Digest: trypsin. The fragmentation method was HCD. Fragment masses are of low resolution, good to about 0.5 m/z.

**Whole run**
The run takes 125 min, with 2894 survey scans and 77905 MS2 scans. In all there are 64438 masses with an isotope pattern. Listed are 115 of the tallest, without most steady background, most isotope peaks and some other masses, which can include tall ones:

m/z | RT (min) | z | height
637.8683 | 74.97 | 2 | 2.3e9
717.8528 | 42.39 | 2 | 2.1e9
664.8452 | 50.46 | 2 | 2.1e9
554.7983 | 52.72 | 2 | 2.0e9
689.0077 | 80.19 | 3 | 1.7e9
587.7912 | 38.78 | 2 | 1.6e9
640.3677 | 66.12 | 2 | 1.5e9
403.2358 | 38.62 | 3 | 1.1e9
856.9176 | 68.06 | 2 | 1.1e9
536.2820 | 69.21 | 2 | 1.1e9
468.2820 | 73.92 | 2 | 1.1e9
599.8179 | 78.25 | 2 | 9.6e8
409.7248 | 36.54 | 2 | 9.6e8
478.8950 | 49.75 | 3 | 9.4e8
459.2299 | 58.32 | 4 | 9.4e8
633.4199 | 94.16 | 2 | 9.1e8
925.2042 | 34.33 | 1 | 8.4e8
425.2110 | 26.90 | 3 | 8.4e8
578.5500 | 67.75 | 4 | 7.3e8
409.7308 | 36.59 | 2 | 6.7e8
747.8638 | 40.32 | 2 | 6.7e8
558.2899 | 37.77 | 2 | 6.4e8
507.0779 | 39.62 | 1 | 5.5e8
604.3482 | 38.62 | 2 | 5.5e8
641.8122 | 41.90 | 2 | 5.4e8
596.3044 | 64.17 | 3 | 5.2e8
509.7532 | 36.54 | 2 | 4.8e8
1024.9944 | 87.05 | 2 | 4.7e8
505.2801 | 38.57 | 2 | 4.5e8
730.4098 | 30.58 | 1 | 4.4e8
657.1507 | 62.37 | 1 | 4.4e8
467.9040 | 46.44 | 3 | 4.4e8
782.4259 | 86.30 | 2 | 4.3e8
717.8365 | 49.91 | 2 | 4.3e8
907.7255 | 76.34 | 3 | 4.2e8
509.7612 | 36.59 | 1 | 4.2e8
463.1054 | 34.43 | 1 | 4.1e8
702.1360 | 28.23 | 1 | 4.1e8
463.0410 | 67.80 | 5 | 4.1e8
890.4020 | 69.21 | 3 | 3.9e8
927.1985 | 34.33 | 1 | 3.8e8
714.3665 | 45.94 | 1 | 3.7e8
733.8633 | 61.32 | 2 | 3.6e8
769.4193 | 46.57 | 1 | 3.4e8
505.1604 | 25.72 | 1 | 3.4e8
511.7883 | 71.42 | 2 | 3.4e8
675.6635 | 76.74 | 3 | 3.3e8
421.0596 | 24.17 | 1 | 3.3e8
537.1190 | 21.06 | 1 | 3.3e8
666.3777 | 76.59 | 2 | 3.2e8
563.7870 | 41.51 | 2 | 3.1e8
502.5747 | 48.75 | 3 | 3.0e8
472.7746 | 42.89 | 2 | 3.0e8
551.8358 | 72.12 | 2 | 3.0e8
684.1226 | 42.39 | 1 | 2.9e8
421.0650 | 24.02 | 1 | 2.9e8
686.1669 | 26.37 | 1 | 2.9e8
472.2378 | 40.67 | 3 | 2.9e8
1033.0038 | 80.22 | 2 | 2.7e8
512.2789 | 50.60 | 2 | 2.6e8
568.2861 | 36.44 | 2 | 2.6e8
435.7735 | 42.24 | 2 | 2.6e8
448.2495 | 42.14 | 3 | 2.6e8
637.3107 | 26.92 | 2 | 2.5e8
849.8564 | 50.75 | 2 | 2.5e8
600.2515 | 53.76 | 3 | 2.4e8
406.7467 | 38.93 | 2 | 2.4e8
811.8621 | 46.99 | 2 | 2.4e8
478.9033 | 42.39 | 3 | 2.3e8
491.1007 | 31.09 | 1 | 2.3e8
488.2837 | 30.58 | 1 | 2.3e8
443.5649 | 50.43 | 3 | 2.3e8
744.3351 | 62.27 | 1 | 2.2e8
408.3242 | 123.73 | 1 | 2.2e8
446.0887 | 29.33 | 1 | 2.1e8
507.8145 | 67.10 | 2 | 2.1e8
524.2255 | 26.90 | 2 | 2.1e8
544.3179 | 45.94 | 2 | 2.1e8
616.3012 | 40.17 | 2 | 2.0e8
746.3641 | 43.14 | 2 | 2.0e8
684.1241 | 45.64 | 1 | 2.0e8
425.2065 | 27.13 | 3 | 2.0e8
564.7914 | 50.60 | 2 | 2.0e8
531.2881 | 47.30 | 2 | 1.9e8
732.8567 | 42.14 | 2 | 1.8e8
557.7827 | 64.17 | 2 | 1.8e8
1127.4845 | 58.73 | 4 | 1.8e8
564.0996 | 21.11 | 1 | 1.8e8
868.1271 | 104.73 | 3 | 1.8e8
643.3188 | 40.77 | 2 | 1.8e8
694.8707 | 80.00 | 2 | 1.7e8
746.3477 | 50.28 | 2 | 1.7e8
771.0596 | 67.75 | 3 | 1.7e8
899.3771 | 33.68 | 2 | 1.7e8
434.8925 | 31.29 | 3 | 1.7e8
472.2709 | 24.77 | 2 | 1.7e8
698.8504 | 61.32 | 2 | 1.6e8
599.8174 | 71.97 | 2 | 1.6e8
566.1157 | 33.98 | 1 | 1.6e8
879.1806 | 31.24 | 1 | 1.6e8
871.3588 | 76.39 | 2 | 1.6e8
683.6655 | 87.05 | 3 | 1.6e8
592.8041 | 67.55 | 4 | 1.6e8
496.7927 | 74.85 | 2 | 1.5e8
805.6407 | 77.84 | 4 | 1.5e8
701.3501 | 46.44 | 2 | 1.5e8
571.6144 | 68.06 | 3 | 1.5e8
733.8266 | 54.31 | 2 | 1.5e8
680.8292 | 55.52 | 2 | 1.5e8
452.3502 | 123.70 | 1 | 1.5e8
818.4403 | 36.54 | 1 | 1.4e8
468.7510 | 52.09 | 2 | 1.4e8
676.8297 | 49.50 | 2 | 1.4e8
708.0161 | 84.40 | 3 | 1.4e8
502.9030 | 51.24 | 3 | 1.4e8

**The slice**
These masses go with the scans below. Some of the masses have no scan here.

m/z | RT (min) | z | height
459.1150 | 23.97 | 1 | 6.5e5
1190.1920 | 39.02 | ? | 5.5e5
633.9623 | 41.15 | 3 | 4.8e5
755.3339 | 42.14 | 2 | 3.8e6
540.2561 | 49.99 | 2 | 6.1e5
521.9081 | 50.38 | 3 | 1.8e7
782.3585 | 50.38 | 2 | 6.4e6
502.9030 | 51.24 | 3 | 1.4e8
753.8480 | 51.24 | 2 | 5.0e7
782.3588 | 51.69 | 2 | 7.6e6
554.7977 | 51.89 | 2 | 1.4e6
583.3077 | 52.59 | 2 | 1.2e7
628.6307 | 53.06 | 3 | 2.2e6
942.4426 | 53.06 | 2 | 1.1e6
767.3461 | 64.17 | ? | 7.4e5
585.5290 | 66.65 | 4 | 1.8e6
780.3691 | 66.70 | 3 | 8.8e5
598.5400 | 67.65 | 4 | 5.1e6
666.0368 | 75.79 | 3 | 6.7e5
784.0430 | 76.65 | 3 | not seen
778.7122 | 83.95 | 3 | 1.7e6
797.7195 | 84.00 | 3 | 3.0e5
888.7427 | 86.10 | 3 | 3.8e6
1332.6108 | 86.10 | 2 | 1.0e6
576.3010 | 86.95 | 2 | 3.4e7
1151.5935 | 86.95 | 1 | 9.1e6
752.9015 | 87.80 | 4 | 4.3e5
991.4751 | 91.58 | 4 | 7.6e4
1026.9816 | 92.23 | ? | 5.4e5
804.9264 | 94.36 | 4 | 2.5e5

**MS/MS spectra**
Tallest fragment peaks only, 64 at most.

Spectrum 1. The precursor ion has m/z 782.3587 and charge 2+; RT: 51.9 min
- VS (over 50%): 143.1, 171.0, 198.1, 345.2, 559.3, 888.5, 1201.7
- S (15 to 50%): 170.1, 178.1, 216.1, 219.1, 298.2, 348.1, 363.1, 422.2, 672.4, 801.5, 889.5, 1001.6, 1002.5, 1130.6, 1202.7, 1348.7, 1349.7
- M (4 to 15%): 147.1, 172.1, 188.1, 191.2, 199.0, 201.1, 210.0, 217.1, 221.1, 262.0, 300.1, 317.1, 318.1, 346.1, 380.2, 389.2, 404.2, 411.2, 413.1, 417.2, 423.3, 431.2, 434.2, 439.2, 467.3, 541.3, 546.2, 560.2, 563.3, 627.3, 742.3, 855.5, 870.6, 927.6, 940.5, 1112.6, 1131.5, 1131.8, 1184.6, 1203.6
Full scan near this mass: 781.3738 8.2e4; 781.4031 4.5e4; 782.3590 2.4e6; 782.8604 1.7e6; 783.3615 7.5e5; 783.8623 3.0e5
Top candidate: (+57.02)-GTFAELSELHC(+57.02)DK
Confidence in the match: 65%
Peak labels: 147.1 y1; 188.1 a2; 198.1 b2-H2O; 216.1 b2; 345.2 b3-H2O; 404.2 y3-H2O; 417.2 b4-NH3; 422.2 y3; 423.3 y3 M+1; 434.2 b4; 541.3 y4-H2O; 546.2 b5-NH3; 559.3 y4; 560.2 y4 M+1; 563.3 b5; 672.4 y5; 801.5 y6; 870.6 y7-H2O; 888.5 y7; 889.5 y7 M+1; 1001.6 y8; 1002.5 y8 M+1; 1112.6 y9-H2O; 1130.6 y9; 1131.5 y9 M+1; 1184.6 y10-NH3; 1201.7 y10; 1202.7 y10 M+1; 1348.7 y11; 1349.7 y11 M+1

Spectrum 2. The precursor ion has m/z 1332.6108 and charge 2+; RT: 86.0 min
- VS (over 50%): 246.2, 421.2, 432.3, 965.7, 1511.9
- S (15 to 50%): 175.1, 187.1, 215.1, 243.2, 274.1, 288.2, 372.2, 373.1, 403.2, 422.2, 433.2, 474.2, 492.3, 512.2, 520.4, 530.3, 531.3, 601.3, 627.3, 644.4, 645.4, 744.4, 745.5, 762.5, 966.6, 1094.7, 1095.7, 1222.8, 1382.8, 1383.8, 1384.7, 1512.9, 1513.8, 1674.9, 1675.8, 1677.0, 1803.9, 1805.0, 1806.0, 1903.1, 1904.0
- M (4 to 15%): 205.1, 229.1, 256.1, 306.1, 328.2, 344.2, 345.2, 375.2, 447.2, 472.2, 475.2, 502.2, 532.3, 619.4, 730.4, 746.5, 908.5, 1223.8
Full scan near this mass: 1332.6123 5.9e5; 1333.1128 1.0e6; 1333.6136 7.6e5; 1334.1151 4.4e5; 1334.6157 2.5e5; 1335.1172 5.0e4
Top candidate: EIFGTDVVEYEC(+57.02)QEGYTLVGEAR
Confidence in the match: 99%
Peak labels: 175.1 y1; 215.1 a2; 229.1 y2-NH3; 243.2 b2; 246.2 y2; 372.2 b3-H2O; 375.2 y3; 432.3 y4; 433.2 y4 M+1; 447.2 b4; 520.4 a5; 530.3 b5-H2O; 531.3 y5; 532.3 y5 M+1; 627.3 y6-NH3; 644.4 y6; 744.4 b7-H2O; 745.5 y7; 746.5 y7 M+1; 762.5 b7; 908.5 y8; 965.7 y9; 966.6 y9 M+1; 1094.7 y10; 1095.7 y10 M+1; 1222.8 y11; 1223.8 y11 M+1; 1382.8 y12; 1383.8 y12 M+1; 1511.9 y13; 1512.9 y13 M+1; 1674.9 y14; 1675.8 y14 M+1; 1803.9 y15; 1805.0 y15 M+1; 1903.1 y16; 1904.0 y16 M+1

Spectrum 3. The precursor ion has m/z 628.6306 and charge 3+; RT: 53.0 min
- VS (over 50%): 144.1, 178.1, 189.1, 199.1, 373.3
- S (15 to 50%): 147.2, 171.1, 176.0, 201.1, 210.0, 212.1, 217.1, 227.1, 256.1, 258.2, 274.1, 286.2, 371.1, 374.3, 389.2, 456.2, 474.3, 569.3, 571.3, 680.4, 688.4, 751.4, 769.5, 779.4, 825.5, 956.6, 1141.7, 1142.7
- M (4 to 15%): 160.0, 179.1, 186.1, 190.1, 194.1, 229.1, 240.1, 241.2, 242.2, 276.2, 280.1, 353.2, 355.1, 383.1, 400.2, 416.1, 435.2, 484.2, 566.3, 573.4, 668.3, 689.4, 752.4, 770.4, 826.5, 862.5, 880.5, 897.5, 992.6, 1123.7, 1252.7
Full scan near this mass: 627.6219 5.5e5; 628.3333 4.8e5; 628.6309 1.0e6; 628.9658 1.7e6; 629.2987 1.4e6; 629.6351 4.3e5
Top candidate: DTGDLLQGQMHDVTPEK
Confidence in the match: 99%
Peak labels: 147.2 y1; 189.1 a2; 199.1 b2-H2O; 217.1 b2; 256.1 b3-H2O; 258.2 y2-H2O; 274.1 b3; 276.2 y2; 371.1 b4-H2O; 373.3 y3; 374.3 y3 M+1; 389.2 b4; 474.3 y4; 484.2 b5-H2O; 571.3 y10++; 573.4 y5; 688.4 y6; 689.4 y6 M+1; 825.5 y7; 826.5 y7 M+1; 956.6 y8; 1141.7 y10; 1142.7 y10 M+1

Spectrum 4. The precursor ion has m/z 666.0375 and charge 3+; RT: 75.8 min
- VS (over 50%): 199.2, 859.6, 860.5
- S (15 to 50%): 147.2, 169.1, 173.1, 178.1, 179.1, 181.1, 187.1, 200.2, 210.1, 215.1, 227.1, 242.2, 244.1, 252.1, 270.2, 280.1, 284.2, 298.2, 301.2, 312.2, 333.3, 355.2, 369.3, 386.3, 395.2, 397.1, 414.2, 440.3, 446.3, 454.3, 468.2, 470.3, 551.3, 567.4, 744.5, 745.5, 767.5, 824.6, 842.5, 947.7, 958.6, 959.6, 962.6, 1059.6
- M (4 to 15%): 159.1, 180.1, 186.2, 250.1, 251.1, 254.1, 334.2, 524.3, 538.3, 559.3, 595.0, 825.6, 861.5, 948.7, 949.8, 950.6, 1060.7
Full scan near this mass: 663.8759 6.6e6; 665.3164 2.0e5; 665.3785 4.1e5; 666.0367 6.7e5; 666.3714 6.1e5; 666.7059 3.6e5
Top candidate: LIQDPVTGLTVN(+0.98)GQIIGEK
Confidence in the match: 80%
Alternatives: LIQDPVTGLTVNGQ(+0.98)IIGEK (prob. 15%)
Peak labels under the best match: 147.2 y1; 199.2 a2; 227.1 b2; 333.3 y3; 355.2 b3; 446.3 y4; 470.3 b4; 559.3 y5; 567.4 b5; 744.5 y7; 745.5 y7 M+1; 767.5 b7; 824.6 b8; 825.6 b8 M+1; 842.5 y8-NH3; 859.6 y8; 860.5 y8 M+1; 958.6 y9; 959.6 y9 M+1; 1059.6 y10; 1060.7 y10 M+1

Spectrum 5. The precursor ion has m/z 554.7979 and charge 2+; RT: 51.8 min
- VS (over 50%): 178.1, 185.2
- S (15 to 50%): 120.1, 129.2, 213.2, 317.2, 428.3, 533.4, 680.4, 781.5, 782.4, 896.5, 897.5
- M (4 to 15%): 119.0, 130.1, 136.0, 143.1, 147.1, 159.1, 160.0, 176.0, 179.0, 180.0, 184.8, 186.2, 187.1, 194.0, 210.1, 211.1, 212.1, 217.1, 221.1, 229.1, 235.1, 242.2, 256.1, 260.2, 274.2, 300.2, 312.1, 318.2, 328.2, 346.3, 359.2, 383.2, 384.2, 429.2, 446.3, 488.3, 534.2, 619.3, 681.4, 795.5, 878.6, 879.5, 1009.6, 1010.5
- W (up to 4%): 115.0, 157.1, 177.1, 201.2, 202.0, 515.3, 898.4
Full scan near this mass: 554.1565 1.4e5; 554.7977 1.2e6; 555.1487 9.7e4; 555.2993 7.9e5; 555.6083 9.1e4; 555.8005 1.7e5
Top candidate: VLDTFSEGLK
Confidence in the match: 99%
Peak labels: 120.1 immonium F; 129.2 y1-H2O; 147.1 y1; 185.2 a2; 213.2 b2; 242.2 y2-H2O; 260.2 y2; 317.2 y3; 328.2 b3; 428.3 y4-H2O; 446.3 y4; 515.3 y5-H2O; 533.4 y5; 534.2 y5 M+1; 680.4 y6; 681.4 y6 M+1; 781.5 y7; 782.4 y7 M+1; 896.5 y8; 897.5 y8 M+1; 1009.6 y9; 1010.5 y9 M+1

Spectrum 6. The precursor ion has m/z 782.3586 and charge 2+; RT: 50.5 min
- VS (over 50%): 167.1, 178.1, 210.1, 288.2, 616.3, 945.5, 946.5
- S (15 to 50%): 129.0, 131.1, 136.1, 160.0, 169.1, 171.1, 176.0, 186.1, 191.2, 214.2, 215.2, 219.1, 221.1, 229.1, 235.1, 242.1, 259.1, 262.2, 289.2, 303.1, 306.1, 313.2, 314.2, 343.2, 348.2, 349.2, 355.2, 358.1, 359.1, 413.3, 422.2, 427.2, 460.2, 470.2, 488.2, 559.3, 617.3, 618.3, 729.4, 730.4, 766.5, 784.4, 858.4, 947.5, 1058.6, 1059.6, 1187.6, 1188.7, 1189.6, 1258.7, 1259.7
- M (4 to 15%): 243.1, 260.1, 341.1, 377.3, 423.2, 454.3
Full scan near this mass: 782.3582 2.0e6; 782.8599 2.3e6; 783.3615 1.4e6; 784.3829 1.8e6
Top candidate: GTFAELSELH(+57.02)C(+57.02)DK
Confidence in the match: 75%
Peak labels: 131.1 a2; 262.2 y2; 288.2 b3-H2O; 306.1 b3; 349.2 a4; 377.3 b4; 422.2 y3; 616.3 y4; 729.4 y5; 858.4 y6; 945.5 y7; 1058.6 y8; 1059.6 y8 M+1; 1187.6 y9; 1258.7 y10

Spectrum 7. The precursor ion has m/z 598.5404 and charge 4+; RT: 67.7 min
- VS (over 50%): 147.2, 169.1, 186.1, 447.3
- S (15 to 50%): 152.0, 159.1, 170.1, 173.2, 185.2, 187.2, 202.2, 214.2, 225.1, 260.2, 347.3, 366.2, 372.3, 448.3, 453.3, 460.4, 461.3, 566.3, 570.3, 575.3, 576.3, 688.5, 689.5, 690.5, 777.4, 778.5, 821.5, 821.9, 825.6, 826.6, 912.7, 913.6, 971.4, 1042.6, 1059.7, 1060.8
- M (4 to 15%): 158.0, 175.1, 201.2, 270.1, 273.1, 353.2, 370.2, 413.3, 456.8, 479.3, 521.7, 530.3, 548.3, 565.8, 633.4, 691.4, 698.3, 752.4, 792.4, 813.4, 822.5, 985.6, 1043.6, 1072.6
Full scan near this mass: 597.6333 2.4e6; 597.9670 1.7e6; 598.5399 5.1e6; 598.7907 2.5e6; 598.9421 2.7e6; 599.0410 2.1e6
Top candidate: GQPATM(+57.02)GC(+57.02)SISNAFSHIDISLK
Confidence in the match: 55%
Alternatives: (+57.02)-GQPATMGC(+57.02)SISNAFSHIDISLK (prob. 10%)
Peak labels under the best match: 147.2 y1; 169.1 b2-NH3; 186.1 b2; 260.2 y2; 347.3 y3; 413.3 y7++; 460.4 y4; 530.3 y9++; 575.3 y5; 688.5 y6; 689.5 y6 M+1; 825.6 y7; 826.6 y7 M+1; 912.7 y8; 913.6 y8 M+1; 1042.6 y9-NH3; 1043.6 y9-NH3 M+1; 1059.7 y9; 1060.8 y9 M+1

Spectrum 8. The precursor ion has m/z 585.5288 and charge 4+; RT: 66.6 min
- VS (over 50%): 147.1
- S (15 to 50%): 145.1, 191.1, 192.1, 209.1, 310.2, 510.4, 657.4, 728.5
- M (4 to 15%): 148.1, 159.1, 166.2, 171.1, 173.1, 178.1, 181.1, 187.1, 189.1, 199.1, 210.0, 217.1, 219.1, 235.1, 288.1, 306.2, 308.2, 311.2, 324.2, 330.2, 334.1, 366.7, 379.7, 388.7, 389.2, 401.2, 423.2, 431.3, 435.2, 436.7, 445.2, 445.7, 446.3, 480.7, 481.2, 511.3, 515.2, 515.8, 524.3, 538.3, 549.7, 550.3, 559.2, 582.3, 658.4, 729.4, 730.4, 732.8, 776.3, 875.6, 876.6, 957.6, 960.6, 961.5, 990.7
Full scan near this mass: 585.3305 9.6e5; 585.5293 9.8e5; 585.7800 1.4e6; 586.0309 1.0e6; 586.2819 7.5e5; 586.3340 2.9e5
Top candidate: AHVDDHTLASSNTDFAFSLYK
Confidence in the match: 99%
Peak labels: 147.1 y1; 181.1 a2; 191.1 b2-H2O; 209.1 b2; 308.2 b3; 310.2 y2; 388.7 b7++; 423.2 b4 or y3; 480.7 b9++; 510.4 y4; 524.3 b10++; 538.3 b5; 657.4 y5; 658.4 y5 M+1; 728.5 y6; 729.4 y6 M+1; 732.8 b14++; 776.3 b7; 875.6 y7; 876.6 y7 M+1; 960.6 b9; 961.5 b9 M+1; 990.7 y8

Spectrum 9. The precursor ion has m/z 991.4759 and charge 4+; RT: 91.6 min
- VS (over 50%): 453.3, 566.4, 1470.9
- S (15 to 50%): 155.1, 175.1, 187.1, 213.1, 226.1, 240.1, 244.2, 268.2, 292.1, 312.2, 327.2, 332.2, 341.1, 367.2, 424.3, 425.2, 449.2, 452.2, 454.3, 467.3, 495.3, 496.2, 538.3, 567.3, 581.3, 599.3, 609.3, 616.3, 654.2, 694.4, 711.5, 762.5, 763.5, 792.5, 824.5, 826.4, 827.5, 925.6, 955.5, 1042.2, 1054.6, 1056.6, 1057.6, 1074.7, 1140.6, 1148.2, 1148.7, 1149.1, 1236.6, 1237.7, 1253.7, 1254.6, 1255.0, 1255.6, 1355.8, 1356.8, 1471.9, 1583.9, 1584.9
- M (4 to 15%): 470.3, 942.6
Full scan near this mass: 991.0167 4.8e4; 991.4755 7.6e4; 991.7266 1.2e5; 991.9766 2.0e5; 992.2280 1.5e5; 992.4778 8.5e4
Top candidate: unidentified

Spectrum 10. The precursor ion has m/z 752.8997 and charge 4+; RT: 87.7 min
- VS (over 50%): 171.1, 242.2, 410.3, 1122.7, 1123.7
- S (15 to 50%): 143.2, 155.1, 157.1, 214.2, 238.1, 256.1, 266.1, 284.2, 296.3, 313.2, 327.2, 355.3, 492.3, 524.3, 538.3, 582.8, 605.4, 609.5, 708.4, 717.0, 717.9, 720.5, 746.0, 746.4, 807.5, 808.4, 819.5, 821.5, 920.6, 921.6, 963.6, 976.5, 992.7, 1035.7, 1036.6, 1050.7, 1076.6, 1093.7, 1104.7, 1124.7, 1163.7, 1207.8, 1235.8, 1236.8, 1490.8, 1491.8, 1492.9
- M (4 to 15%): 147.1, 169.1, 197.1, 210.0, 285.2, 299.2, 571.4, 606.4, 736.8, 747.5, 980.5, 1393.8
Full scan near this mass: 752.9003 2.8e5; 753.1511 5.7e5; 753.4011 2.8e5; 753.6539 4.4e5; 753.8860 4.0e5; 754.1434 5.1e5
Top candidate: not identified

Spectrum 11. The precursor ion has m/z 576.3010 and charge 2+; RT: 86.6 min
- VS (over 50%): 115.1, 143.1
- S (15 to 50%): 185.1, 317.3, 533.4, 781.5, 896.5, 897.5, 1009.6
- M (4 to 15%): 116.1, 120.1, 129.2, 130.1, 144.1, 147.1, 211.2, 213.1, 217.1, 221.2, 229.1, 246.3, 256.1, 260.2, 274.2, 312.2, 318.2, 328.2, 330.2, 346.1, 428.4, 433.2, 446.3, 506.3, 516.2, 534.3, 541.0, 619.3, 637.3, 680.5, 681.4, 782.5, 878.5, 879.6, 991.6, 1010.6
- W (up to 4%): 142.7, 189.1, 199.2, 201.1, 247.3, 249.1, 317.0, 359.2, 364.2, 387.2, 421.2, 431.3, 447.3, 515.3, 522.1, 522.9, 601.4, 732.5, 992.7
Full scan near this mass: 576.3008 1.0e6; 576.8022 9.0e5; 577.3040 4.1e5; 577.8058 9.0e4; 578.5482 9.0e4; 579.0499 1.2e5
Against scan 5, the neutral mass is about 43.01 Da heavier. The peaks in common include scan 5's y2, y3, y4, y5, y6, y7, y8 and y9. Moved by the same mass: that scan's b2 to 256.1.
Top candidate: (+43.01)-VLDTFSEGLK
Confidence in the match: 90%
Peak labels: 115.1 a1; 120.1 immonium F; 129.2 y1-H2O; 143.1 b1; 147.1 y1; 256.1 b2; 260.2 y2; 317.3 y3; 428.4 y4-H2O; 446.3 y4; 447.3 y4 M+1; 515.3 y5-H2O; 516.2 y5-NH3; 533.4 y5; 534.3 y5 M+1; 601.4 b5-H2O; 619.3 b5; 680.5 y6; 681.4 y6 M+1; 781.5 y7; 782.5 y7 M+1; 878.5 y8-H2O; 896.5 y8; 897.5 y8 M+1; 991.6 y9-H2O; 1009.6 y9; 1010.6 y9 M+1

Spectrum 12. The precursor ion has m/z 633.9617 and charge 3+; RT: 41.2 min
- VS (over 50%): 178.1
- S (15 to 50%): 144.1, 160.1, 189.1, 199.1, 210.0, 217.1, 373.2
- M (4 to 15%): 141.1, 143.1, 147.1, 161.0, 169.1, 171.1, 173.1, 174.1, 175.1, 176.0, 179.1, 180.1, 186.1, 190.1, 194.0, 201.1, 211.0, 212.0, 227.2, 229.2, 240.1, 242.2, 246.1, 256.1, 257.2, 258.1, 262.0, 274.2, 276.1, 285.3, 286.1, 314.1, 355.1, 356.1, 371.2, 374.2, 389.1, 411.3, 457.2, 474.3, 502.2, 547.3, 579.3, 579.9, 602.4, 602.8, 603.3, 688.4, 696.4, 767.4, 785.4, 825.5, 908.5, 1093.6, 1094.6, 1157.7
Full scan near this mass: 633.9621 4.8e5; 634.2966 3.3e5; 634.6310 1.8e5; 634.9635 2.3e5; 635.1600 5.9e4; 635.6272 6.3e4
Against scan 3, this peptide measures about 15.99 Da heavier. The peaks in common include scan 3's b3, b4, y1, y2, y3, y4, y6 and y7. Moved by the same mass, divided by the ion's charge: scan 3's y10 to 1157.7, y10++ to 579.3.
Top candidate: DTGDLLQGQM(+15.99)HDVTPEK
Confidence in the match: 99%
Peak labels: 147.1 y1; 189.1 a2; 199.1 b2-H2O; 217.1 b2; 246.1 a3; 256.1 b3-H2O; 258.1 y2-H2O; 274.2 b3; 276.1 y2; 371.2 b4-H2O; 373.2 y3; 374.2 y3 M+1; 389.1 b4; 474.3 y4; 502.2 b5; 579.3 y10++; 688.4 y6; 825.5 y7; 1157.7 y10

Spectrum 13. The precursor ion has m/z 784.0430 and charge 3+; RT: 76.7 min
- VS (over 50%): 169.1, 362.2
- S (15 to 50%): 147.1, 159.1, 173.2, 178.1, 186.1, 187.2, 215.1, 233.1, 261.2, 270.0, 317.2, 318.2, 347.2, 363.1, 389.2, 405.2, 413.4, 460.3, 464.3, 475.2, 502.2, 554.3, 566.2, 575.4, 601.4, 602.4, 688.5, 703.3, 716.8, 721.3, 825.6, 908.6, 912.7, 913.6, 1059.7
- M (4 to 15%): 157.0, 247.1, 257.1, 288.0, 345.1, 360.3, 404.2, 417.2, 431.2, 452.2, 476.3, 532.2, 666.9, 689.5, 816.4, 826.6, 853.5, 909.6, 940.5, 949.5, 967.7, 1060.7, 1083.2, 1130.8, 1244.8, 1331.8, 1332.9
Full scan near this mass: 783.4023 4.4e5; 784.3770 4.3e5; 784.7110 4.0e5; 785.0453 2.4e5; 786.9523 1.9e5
Top candidate: GQPATM(+15.99)GC(+57.02)SISNAFSHIDISLK
Confidence in the match: 98%
Peak labels: 147.1 y1; 169.1 b2-NH3; 186.1 b2; 347.2 y3; 413.4 y7++; 460.3 y4; 575.4 y5; 688.5 y6; 825.6 y7; 826.6 y7 M+1; 912.7 y8; 913.6 y8 M+1; 1059.7 y9; 1060.7 y9 M+1; 1083.2 y20++; 1130.8 y10; 1244.8 y11; 1331.8 y12

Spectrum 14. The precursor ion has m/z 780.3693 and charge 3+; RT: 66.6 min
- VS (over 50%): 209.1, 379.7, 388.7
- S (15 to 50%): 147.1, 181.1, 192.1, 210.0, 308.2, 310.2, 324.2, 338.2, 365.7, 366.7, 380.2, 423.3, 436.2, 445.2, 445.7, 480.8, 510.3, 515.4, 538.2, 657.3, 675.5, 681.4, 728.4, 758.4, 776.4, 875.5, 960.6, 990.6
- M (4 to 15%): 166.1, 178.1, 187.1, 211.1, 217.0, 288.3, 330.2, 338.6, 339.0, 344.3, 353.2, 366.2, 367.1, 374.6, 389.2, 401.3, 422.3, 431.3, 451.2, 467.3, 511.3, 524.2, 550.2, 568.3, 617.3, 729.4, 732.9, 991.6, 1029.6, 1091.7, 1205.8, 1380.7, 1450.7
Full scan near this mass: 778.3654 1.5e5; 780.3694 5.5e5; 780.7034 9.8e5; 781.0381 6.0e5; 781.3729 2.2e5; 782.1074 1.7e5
The same neutral mass as scan 8, in a different charge state and at about the same time. Recurring here: that scan's b10++, b14++, y1, y2, y4, y6, y7 and y8.
Top candidate: AHVDDHTLASSNTDFAFSLYK
Confidence in the match: 99%
Peak labels: 147.1 y1; 181.1 a2; 209.1 b2; 308.2 b3; 310.2 y2; 338.2 b6++; 388.7 b7++; 423.3 y3 or b4; 480.8 b9++; 510.3 y4; 511.3 y4 M+1; 515.4 b10-H2O++; 524.2 b10++; 538.2 b5 or b15+++; 657.3 b6-H2O or y5; 675.5 b13++ or b6; 681.4 y12-H2O++; 728.4 y6; 729.4 y6 M+1; 732.9 b14++; 758.4 b7-H2O; 776.4 b7; 875.5 y7; 960.6 b9; 990.6 y8; 991.6 y8 M+1; 1029.6 b10-H2O; 1091.7 y9; 1205.8 y10; 1450.7 y13

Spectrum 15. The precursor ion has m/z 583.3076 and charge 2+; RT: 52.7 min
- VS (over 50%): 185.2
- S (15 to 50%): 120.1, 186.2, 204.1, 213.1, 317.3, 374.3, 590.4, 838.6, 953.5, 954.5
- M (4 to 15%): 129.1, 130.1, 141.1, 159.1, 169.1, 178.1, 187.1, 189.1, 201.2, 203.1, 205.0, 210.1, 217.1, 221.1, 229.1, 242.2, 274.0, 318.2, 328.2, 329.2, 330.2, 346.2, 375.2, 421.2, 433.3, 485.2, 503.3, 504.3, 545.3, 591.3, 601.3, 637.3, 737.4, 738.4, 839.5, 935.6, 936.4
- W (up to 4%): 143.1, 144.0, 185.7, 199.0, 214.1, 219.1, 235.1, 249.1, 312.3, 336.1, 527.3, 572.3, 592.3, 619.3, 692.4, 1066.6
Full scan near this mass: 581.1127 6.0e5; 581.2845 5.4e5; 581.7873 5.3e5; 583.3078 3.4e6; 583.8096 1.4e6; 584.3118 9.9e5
Top candidate: unknown

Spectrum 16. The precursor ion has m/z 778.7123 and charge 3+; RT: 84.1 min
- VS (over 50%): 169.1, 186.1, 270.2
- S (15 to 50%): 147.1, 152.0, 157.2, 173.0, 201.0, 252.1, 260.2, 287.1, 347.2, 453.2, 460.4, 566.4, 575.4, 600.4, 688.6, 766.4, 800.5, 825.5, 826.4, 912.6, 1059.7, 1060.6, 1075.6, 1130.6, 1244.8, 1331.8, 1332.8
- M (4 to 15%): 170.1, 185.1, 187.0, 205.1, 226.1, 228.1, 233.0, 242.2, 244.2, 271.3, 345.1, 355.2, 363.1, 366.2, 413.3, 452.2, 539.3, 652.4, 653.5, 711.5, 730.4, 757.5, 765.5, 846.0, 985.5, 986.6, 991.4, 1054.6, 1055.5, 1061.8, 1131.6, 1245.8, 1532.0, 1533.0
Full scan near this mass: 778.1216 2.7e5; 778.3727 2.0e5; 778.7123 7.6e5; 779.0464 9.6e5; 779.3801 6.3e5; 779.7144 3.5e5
Relative to scan 13, the neutral mass is about 15.99 Da lighter. Recurring here: that scan's y6, y7, y7++, y8, y9, y10, y11 and y12.
Top candidate: GQPATMGC(+57.02)SISNAFSHIDISLK
Confidence in the match: 99%
Peak labels: 147.1 y1; 169.1 b2-NH3; 186.1 b2; 242.2 y2-H2O; 260.2 y2; 347.2 y3; 413.3 y7++; 460.4 y4; 575.4 y5; 688.6 y6; 766.4 y14++; 825.5 y7; 912.6 y8; 985.5 b10-H2O or b19-H2O++; 991.4 y18++; 1059.7 y9; 1060.6 y9 M+1; 1130.6 y10; 1131.6 y10 M+1; 1244.8 y11; 1245.8 y11 M+1; 1331.8 y12; 1332.8 y12 M+1; 1532.0 y14; 1533.0 y14 M+1

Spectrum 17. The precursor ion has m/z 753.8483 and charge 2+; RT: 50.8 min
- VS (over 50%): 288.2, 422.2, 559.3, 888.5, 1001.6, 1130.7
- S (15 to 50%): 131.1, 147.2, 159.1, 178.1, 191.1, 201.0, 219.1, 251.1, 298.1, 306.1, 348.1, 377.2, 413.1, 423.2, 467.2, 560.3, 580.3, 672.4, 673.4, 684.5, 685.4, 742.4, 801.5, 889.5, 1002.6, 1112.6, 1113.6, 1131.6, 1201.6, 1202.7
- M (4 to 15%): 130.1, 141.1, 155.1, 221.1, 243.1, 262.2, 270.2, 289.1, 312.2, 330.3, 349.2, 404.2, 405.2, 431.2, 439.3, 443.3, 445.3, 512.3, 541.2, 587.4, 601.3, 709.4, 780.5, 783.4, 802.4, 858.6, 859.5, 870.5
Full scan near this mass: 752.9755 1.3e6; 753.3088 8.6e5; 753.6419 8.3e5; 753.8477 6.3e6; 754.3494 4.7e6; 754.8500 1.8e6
Top candidate: GTFAELSELHC(+57.02)DK
Confidence in the match: 99%
Peak labels: 130.1 y1-NH3; 131.1 a2; 141.1 b2-H2O; 147.2 y1; 159.1 b2; 262.2 y2; 288.2 b3-H2O; 306.1 b3; 377.2 b4; 404.2 y3-H2O; 405.2 y3-NH3; 422.2 y3; 423.2 y3 M+1; 559.3 y4; 560.3 y4 M+1; 601.3 b6-H2O or y10++; 672.4 y5; 673.4 y5 M+1; 783.4 y6-H2O; 801.5 y6; 802.4 y6 M+1; 888.5 y7; 889.5 y7 M+1; 1001.6 y8; 1002.6 y8 M+1; 1130.7 y9; 1131.6 y9 M+1; 1201.6 y10; 1202.7 y10 M+1

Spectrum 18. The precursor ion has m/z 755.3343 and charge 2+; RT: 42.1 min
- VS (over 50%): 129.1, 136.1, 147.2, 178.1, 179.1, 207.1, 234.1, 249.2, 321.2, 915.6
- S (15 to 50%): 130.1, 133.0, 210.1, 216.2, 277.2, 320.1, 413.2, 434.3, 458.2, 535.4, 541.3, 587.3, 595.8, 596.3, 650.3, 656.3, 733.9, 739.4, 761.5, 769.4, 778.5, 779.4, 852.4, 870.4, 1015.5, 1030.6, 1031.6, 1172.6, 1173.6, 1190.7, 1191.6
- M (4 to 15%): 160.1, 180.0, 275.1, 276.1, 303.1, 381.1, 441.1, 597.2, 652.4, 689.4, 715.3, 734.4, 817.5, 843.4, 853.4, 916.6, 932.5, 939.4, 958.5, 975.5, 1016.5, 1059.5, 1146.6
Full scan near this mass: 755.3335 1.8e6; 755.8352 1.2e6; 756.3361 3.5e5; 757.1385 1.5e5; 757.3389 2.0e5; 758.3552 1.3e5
Top candidate: (+43.01)-YIC(+57.02)DHQDTLSSK
Confidence in the match: 85%
Peak labels: 129.1 y1-H2O; 136.1 immonium Y; 147.2 y1; 179.1 a1; 207.1 b1; 234.1 y2; 320.1 b2; 321.2 y3; 434.3 y4; 535.4 y5; 650.3 y6; 652.4 y11++; 761.5 y7-NH3; 778.5 y7; 843.4 b6-NH3; 915.6 y8; 916.6 y8 M+1; 958.5 b7-NH3; 975.5 b7; 1030.6 y9; 1031.6 y9 M+1; 1059.5 b8-NH3; 1172.6 b9-NH3 or y10-H2O; 1173.6 y10-NH3; 1190.7 y10; 1191.6 y10 M+1

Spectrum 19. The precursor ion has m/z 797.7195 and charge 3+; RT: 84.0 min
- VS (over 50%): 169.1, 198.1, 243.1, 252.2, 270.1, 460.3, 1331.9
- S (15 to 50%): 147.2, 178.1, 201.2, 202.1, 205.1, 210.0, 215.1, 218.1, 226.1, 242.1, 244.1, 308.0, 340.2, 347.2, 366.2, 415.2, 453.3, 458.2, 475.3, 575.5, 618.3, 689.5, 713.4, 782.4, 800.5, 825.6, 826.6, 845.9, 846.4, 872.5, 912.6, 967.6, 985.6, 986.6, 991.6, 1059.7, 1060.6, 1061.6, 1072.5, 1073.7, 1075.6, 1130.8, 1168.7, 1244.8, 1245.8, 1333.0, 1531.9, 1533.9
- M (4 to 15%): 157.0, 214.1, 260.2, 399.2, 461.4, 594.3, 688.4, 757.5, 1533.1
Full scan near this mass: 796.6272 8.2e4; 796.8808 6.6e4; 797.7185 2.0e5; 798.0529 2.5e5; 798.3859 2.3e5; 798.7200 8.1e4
Relative to scan 16, the neutral mass is about 57.02 Da heavier. Recurring here: that scan's y6, y7, y8, y9, y10, y11, y12 and y14. Moved by the same mass: that scan's b2 to 243.1.
Top candidate: (+57.02)-GQPATMGC(+57.02)SISNAFSHIDISLK
Confidence in the match: 70%
Peak labels: 147.2 y1; 215.1 a2; 226.1 b2-NH3; 243.1 b2; 260.2 y2; 340.2 b3; 347.2 y3; 460.3 y4; 461.4 y4 M+1; 575.5 y5; 688.4 y6; 825.6 y7; 846.4 y15++; 912.6 y8; 1059.7 y9; 1130.8 y10; 1244.8 y11; 1331.9 y12; 1333.0 y12 M+1; 1531.9 y14; 1533.1 y14 M+1

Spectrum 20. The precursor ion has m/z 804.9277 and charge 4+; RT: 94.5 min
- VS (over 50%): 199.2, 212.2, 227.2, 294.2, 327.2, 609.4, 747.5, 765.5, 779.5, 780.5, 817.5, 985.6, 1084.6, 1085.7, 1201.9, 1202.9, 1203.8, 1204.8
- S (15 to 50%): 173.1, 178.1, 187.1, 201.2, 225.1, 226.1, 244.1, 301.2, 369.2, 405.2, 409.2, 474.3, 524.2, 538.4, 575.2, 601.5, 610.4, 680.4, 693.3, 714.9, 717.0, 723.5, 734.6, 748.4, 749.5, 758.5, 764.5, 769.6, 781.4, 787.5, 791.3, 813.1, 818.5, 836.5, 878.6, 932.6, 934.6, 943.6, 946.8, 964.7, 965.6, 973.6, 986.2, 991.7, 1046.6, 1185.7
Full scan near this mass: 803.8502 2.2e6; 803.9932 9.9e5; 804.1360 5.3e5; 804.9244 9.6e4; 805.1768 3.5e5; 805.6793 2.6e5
Top candidate: LLSHSLLVTLAC(+57.02)HLPNDFTPAVHASLDKF
Confidence in the match: 99%
Peak labels: 199.2 a2; 226.1 b4++; 227.2 b2; 294.2 y2; 409.2 y3; 538.4 b5; 609.4 y5; 680.4 y6; 723.5 b13++; 764.5 b7; 817.5 y7; 964.7 b9; 965.6 b9 M+1; 1084.6 y10; 1085.7 y10 M+1; 1185.7 y11

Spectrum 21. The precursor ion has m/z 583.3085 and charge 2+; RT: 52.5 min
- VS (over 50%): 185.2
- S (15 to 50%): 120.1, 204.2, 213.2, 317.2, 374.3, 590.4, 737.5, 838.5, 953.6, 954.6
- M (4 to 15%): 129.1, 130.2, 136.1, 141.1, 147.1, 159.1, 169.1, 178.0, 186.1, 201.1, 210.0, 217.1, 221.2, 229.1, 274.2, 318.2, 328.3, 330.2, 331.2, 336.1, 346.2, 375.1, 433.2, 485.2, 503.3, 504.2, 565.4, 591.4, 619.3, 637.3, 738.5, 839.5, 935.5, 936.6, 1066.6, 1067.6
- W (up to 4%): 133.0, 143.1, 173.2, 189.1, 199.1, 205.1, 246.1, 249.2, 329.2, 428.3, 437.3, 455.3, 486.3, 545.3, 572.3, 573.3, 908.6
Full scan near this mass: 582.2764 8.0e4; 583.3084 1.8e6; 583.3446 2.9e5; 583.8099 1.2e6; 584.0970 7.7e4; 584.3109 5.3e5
Top candidate: VLDTFSE(+57.02)GLK
Confidence in the match: 35%
Alternatives: VLDTFSEGLK(+57.02) (prob. 5%)
Peak labels under the best match: 120.1 immonium F; 129.1 y1-H2O; 147.1 y1; 185.2 a2; 213.2 b2; 317.2 y3; 328.3 b3; 485.2 y4-H2O; 503.3 y4; 572.3 y5-H2O; 590.4 y5; 591.4 y5 M+1; 737.5 y6; 738.5 y6 M+1; 838.5 y7; 839.5 y7 M+1; 935.5 y8-H2O; 953.6 y8; 954.6 y8 M+1; 1066.6 y9; 1067.6 y9 M+1

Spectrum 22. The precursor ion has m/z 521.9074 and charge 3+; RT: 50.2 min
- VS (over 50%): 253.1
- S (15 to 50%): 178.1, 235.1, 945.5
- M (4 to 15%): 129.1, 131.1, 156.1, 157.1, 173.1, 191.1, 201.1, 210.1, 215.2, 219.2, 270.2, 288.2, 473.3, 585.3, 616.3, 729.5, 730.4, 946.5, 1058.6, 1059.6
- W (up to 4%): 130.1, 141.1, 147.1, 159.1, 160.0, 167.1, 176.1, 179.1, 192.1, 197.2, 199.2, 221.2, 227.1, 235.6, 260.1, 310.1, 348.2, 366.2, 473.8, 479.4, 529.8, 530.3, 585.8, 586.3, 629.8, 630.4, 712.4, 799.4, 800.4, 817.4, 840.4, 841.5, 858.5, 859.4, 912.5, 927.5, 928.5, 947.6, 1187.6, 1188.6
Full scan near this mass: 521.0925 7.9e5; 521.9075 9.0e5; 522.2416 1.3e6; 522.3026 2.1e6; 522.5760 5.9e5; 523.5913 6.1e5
Compared with scan 17, the neutral mass is about 57.02 Da heavier. Recurring here: scan 17's b2 and y1. Shifted by that mass: that scan's y3 to 479.4, y4 to 616.3, y5 to 729.5, y6 to 858.5, y7 to 945.5.
Top candidate: GTFAELSELHC(+57.02)D(+57.02)K
Confidence in the match: 55%
Alternatives: GTFAELSELH(+57.02)C(+57.02)DK (prob. 30%)
Peak labels under the best match: 131.1 a2; 141.1 b2-H2O; 147.1 y1; 159.1 b2; 288.2 b3-H2O; 473.3 y7++; 479.4 y3; 529.8 y8++; 616.3 y4; 629.8 y10++; 712.4 y5-NH3; 729.5 y5; 730.4 y5 M+1; 858.5 y6; 859.4 y6 M+1; 945.5 y7; 946.5 y7 M+1; 1058.6 y8; 1059.6 y8 M+1; 1187.6 y9; 1188.6 y9 M+1

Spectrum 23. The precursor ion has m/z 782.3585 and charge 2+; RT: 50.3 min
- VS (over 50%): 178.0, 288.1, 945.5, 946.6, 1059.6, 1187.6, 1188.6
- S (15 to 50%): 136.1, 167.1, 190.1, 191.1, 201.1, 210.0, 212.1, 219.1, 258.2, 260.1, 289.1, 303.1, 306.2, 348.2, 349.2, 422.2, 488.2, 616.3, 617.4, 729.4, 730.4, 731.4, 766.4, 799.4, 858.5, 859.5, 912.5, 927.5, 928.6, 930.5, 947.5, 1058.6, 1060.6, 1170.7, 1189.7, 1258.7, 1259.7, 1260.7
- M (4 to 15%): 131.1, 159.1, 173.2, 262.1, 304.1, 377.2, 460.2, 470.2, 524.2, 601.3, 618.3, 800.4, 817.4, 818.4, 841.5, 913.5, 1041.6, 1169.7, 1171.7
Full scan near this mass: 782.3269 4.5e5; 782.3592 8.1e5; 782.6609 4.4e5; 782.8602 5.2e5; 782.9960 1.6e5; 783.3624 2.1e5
Against scan 17, the neutral mass is about 57.02 Da heavier. Shared peaks include scan 17's b2, b3, b4, y2 and y3. Moved by the same mass: that scan's y4 to 616.3, y5 to 729.4, y6 to 858.5, y7 to 945.5, y8 to 1058.6.
Top candidate: GTFAELSELH(+57.02)C(+57.02)DK
Confidence in the match: 90%
Peak labels: 131.1 a2; 159.1 b2; 262.1 y2; 288.1 b3-H2O; 306.2 b3; 377.2 b4; 422.2 y3; 488.2 b5-H2O; 616.3 y4; 729.4 y5; 817.4 b8-H2O; 841.5 y6-NH3; 858.5 y6; 927.5 y7-H2O; 930.5 b9-H2O; 945.5 y7; 1058.6 y8; 1187.6 y9; 1258.7 y10

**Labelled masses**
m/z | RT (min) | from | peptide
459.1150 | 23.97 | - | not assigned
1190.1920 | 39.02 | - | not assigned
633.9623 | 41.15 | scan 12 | DTGDLLQGQM(+15.99)HDVTPEK
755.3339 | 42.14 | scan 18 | (+43.01)-YIC(+57.02)DHQDTLSSK
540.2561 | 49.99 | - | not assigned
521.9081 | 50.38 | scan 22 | GTFAELSELHC(+57.02)D(+57.02)K (site uncertain)
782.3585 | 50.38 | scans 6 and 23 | GTFAELSELH(+57.02)C(+57.02)DK
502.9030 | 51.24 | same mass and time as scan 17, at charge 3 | GTFAELSELHC(+57.02)DK
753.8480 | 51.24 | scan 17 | GTFAELSELHC(+57.02)DK
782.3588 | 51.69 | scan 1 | (+57.02)-GTFAELSELHC(+57.02)DK (uncertain)
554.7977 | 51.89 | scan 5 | VLDTFSEGLK
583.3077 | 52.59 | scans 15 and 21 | VLDTFSE(+57.02)GLK (only a guess)
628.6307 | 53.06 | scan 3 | DTGDLLQGQMHDVTPEK
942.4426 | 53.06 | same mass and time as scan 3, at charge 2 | DTGDLLQGQMHDVTPEK
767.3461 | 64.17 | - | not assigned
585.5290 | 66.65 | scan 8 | AHVDDHTLASSNTDFAFSLYK
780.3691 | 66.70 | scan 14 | AHVDDHTLASSNTDFAFSLYK
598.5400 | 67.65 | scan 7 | GQPATM(+57.02)GC(+57.02)SISNAFSHIDISLK (uncertain)
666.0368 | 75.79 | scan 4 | LIQDPVTGLTVN(+0.98)GQIIGEK (site uncertain)
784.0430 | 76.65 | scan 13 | GQPATM(+15.99)GC(+57.02)SISNAFSHIDISLK
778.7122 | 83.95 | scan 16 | GQPATMGC(+57.02)SISNAFSHIDISLK
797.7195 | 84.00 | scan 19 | (+57.02)-GQPATMGC(+57.02)SISNAFSHIDISLK (uncertain)
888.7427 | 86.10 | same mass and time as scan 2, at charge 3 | EIFGTDVVEYEC(+57.02)QEGYTLVGEAR
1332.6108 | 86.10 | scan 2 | EIFGTDVVEYEC(+57.02)QEGYTLVGEAR
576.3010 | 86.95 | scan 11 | (+43.01)-VLDTFSEGLK
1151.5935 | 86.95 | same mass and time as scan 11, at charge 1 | (+43.01)-VLDTFSEGLK
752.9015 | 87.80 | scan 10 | not assigned
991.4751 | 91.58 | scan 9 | not assigned
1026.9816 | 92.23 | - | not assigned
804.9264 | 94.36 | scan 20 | LLSHSLLVTLAC(+57.02)HLPNDFTPAVHASLDKF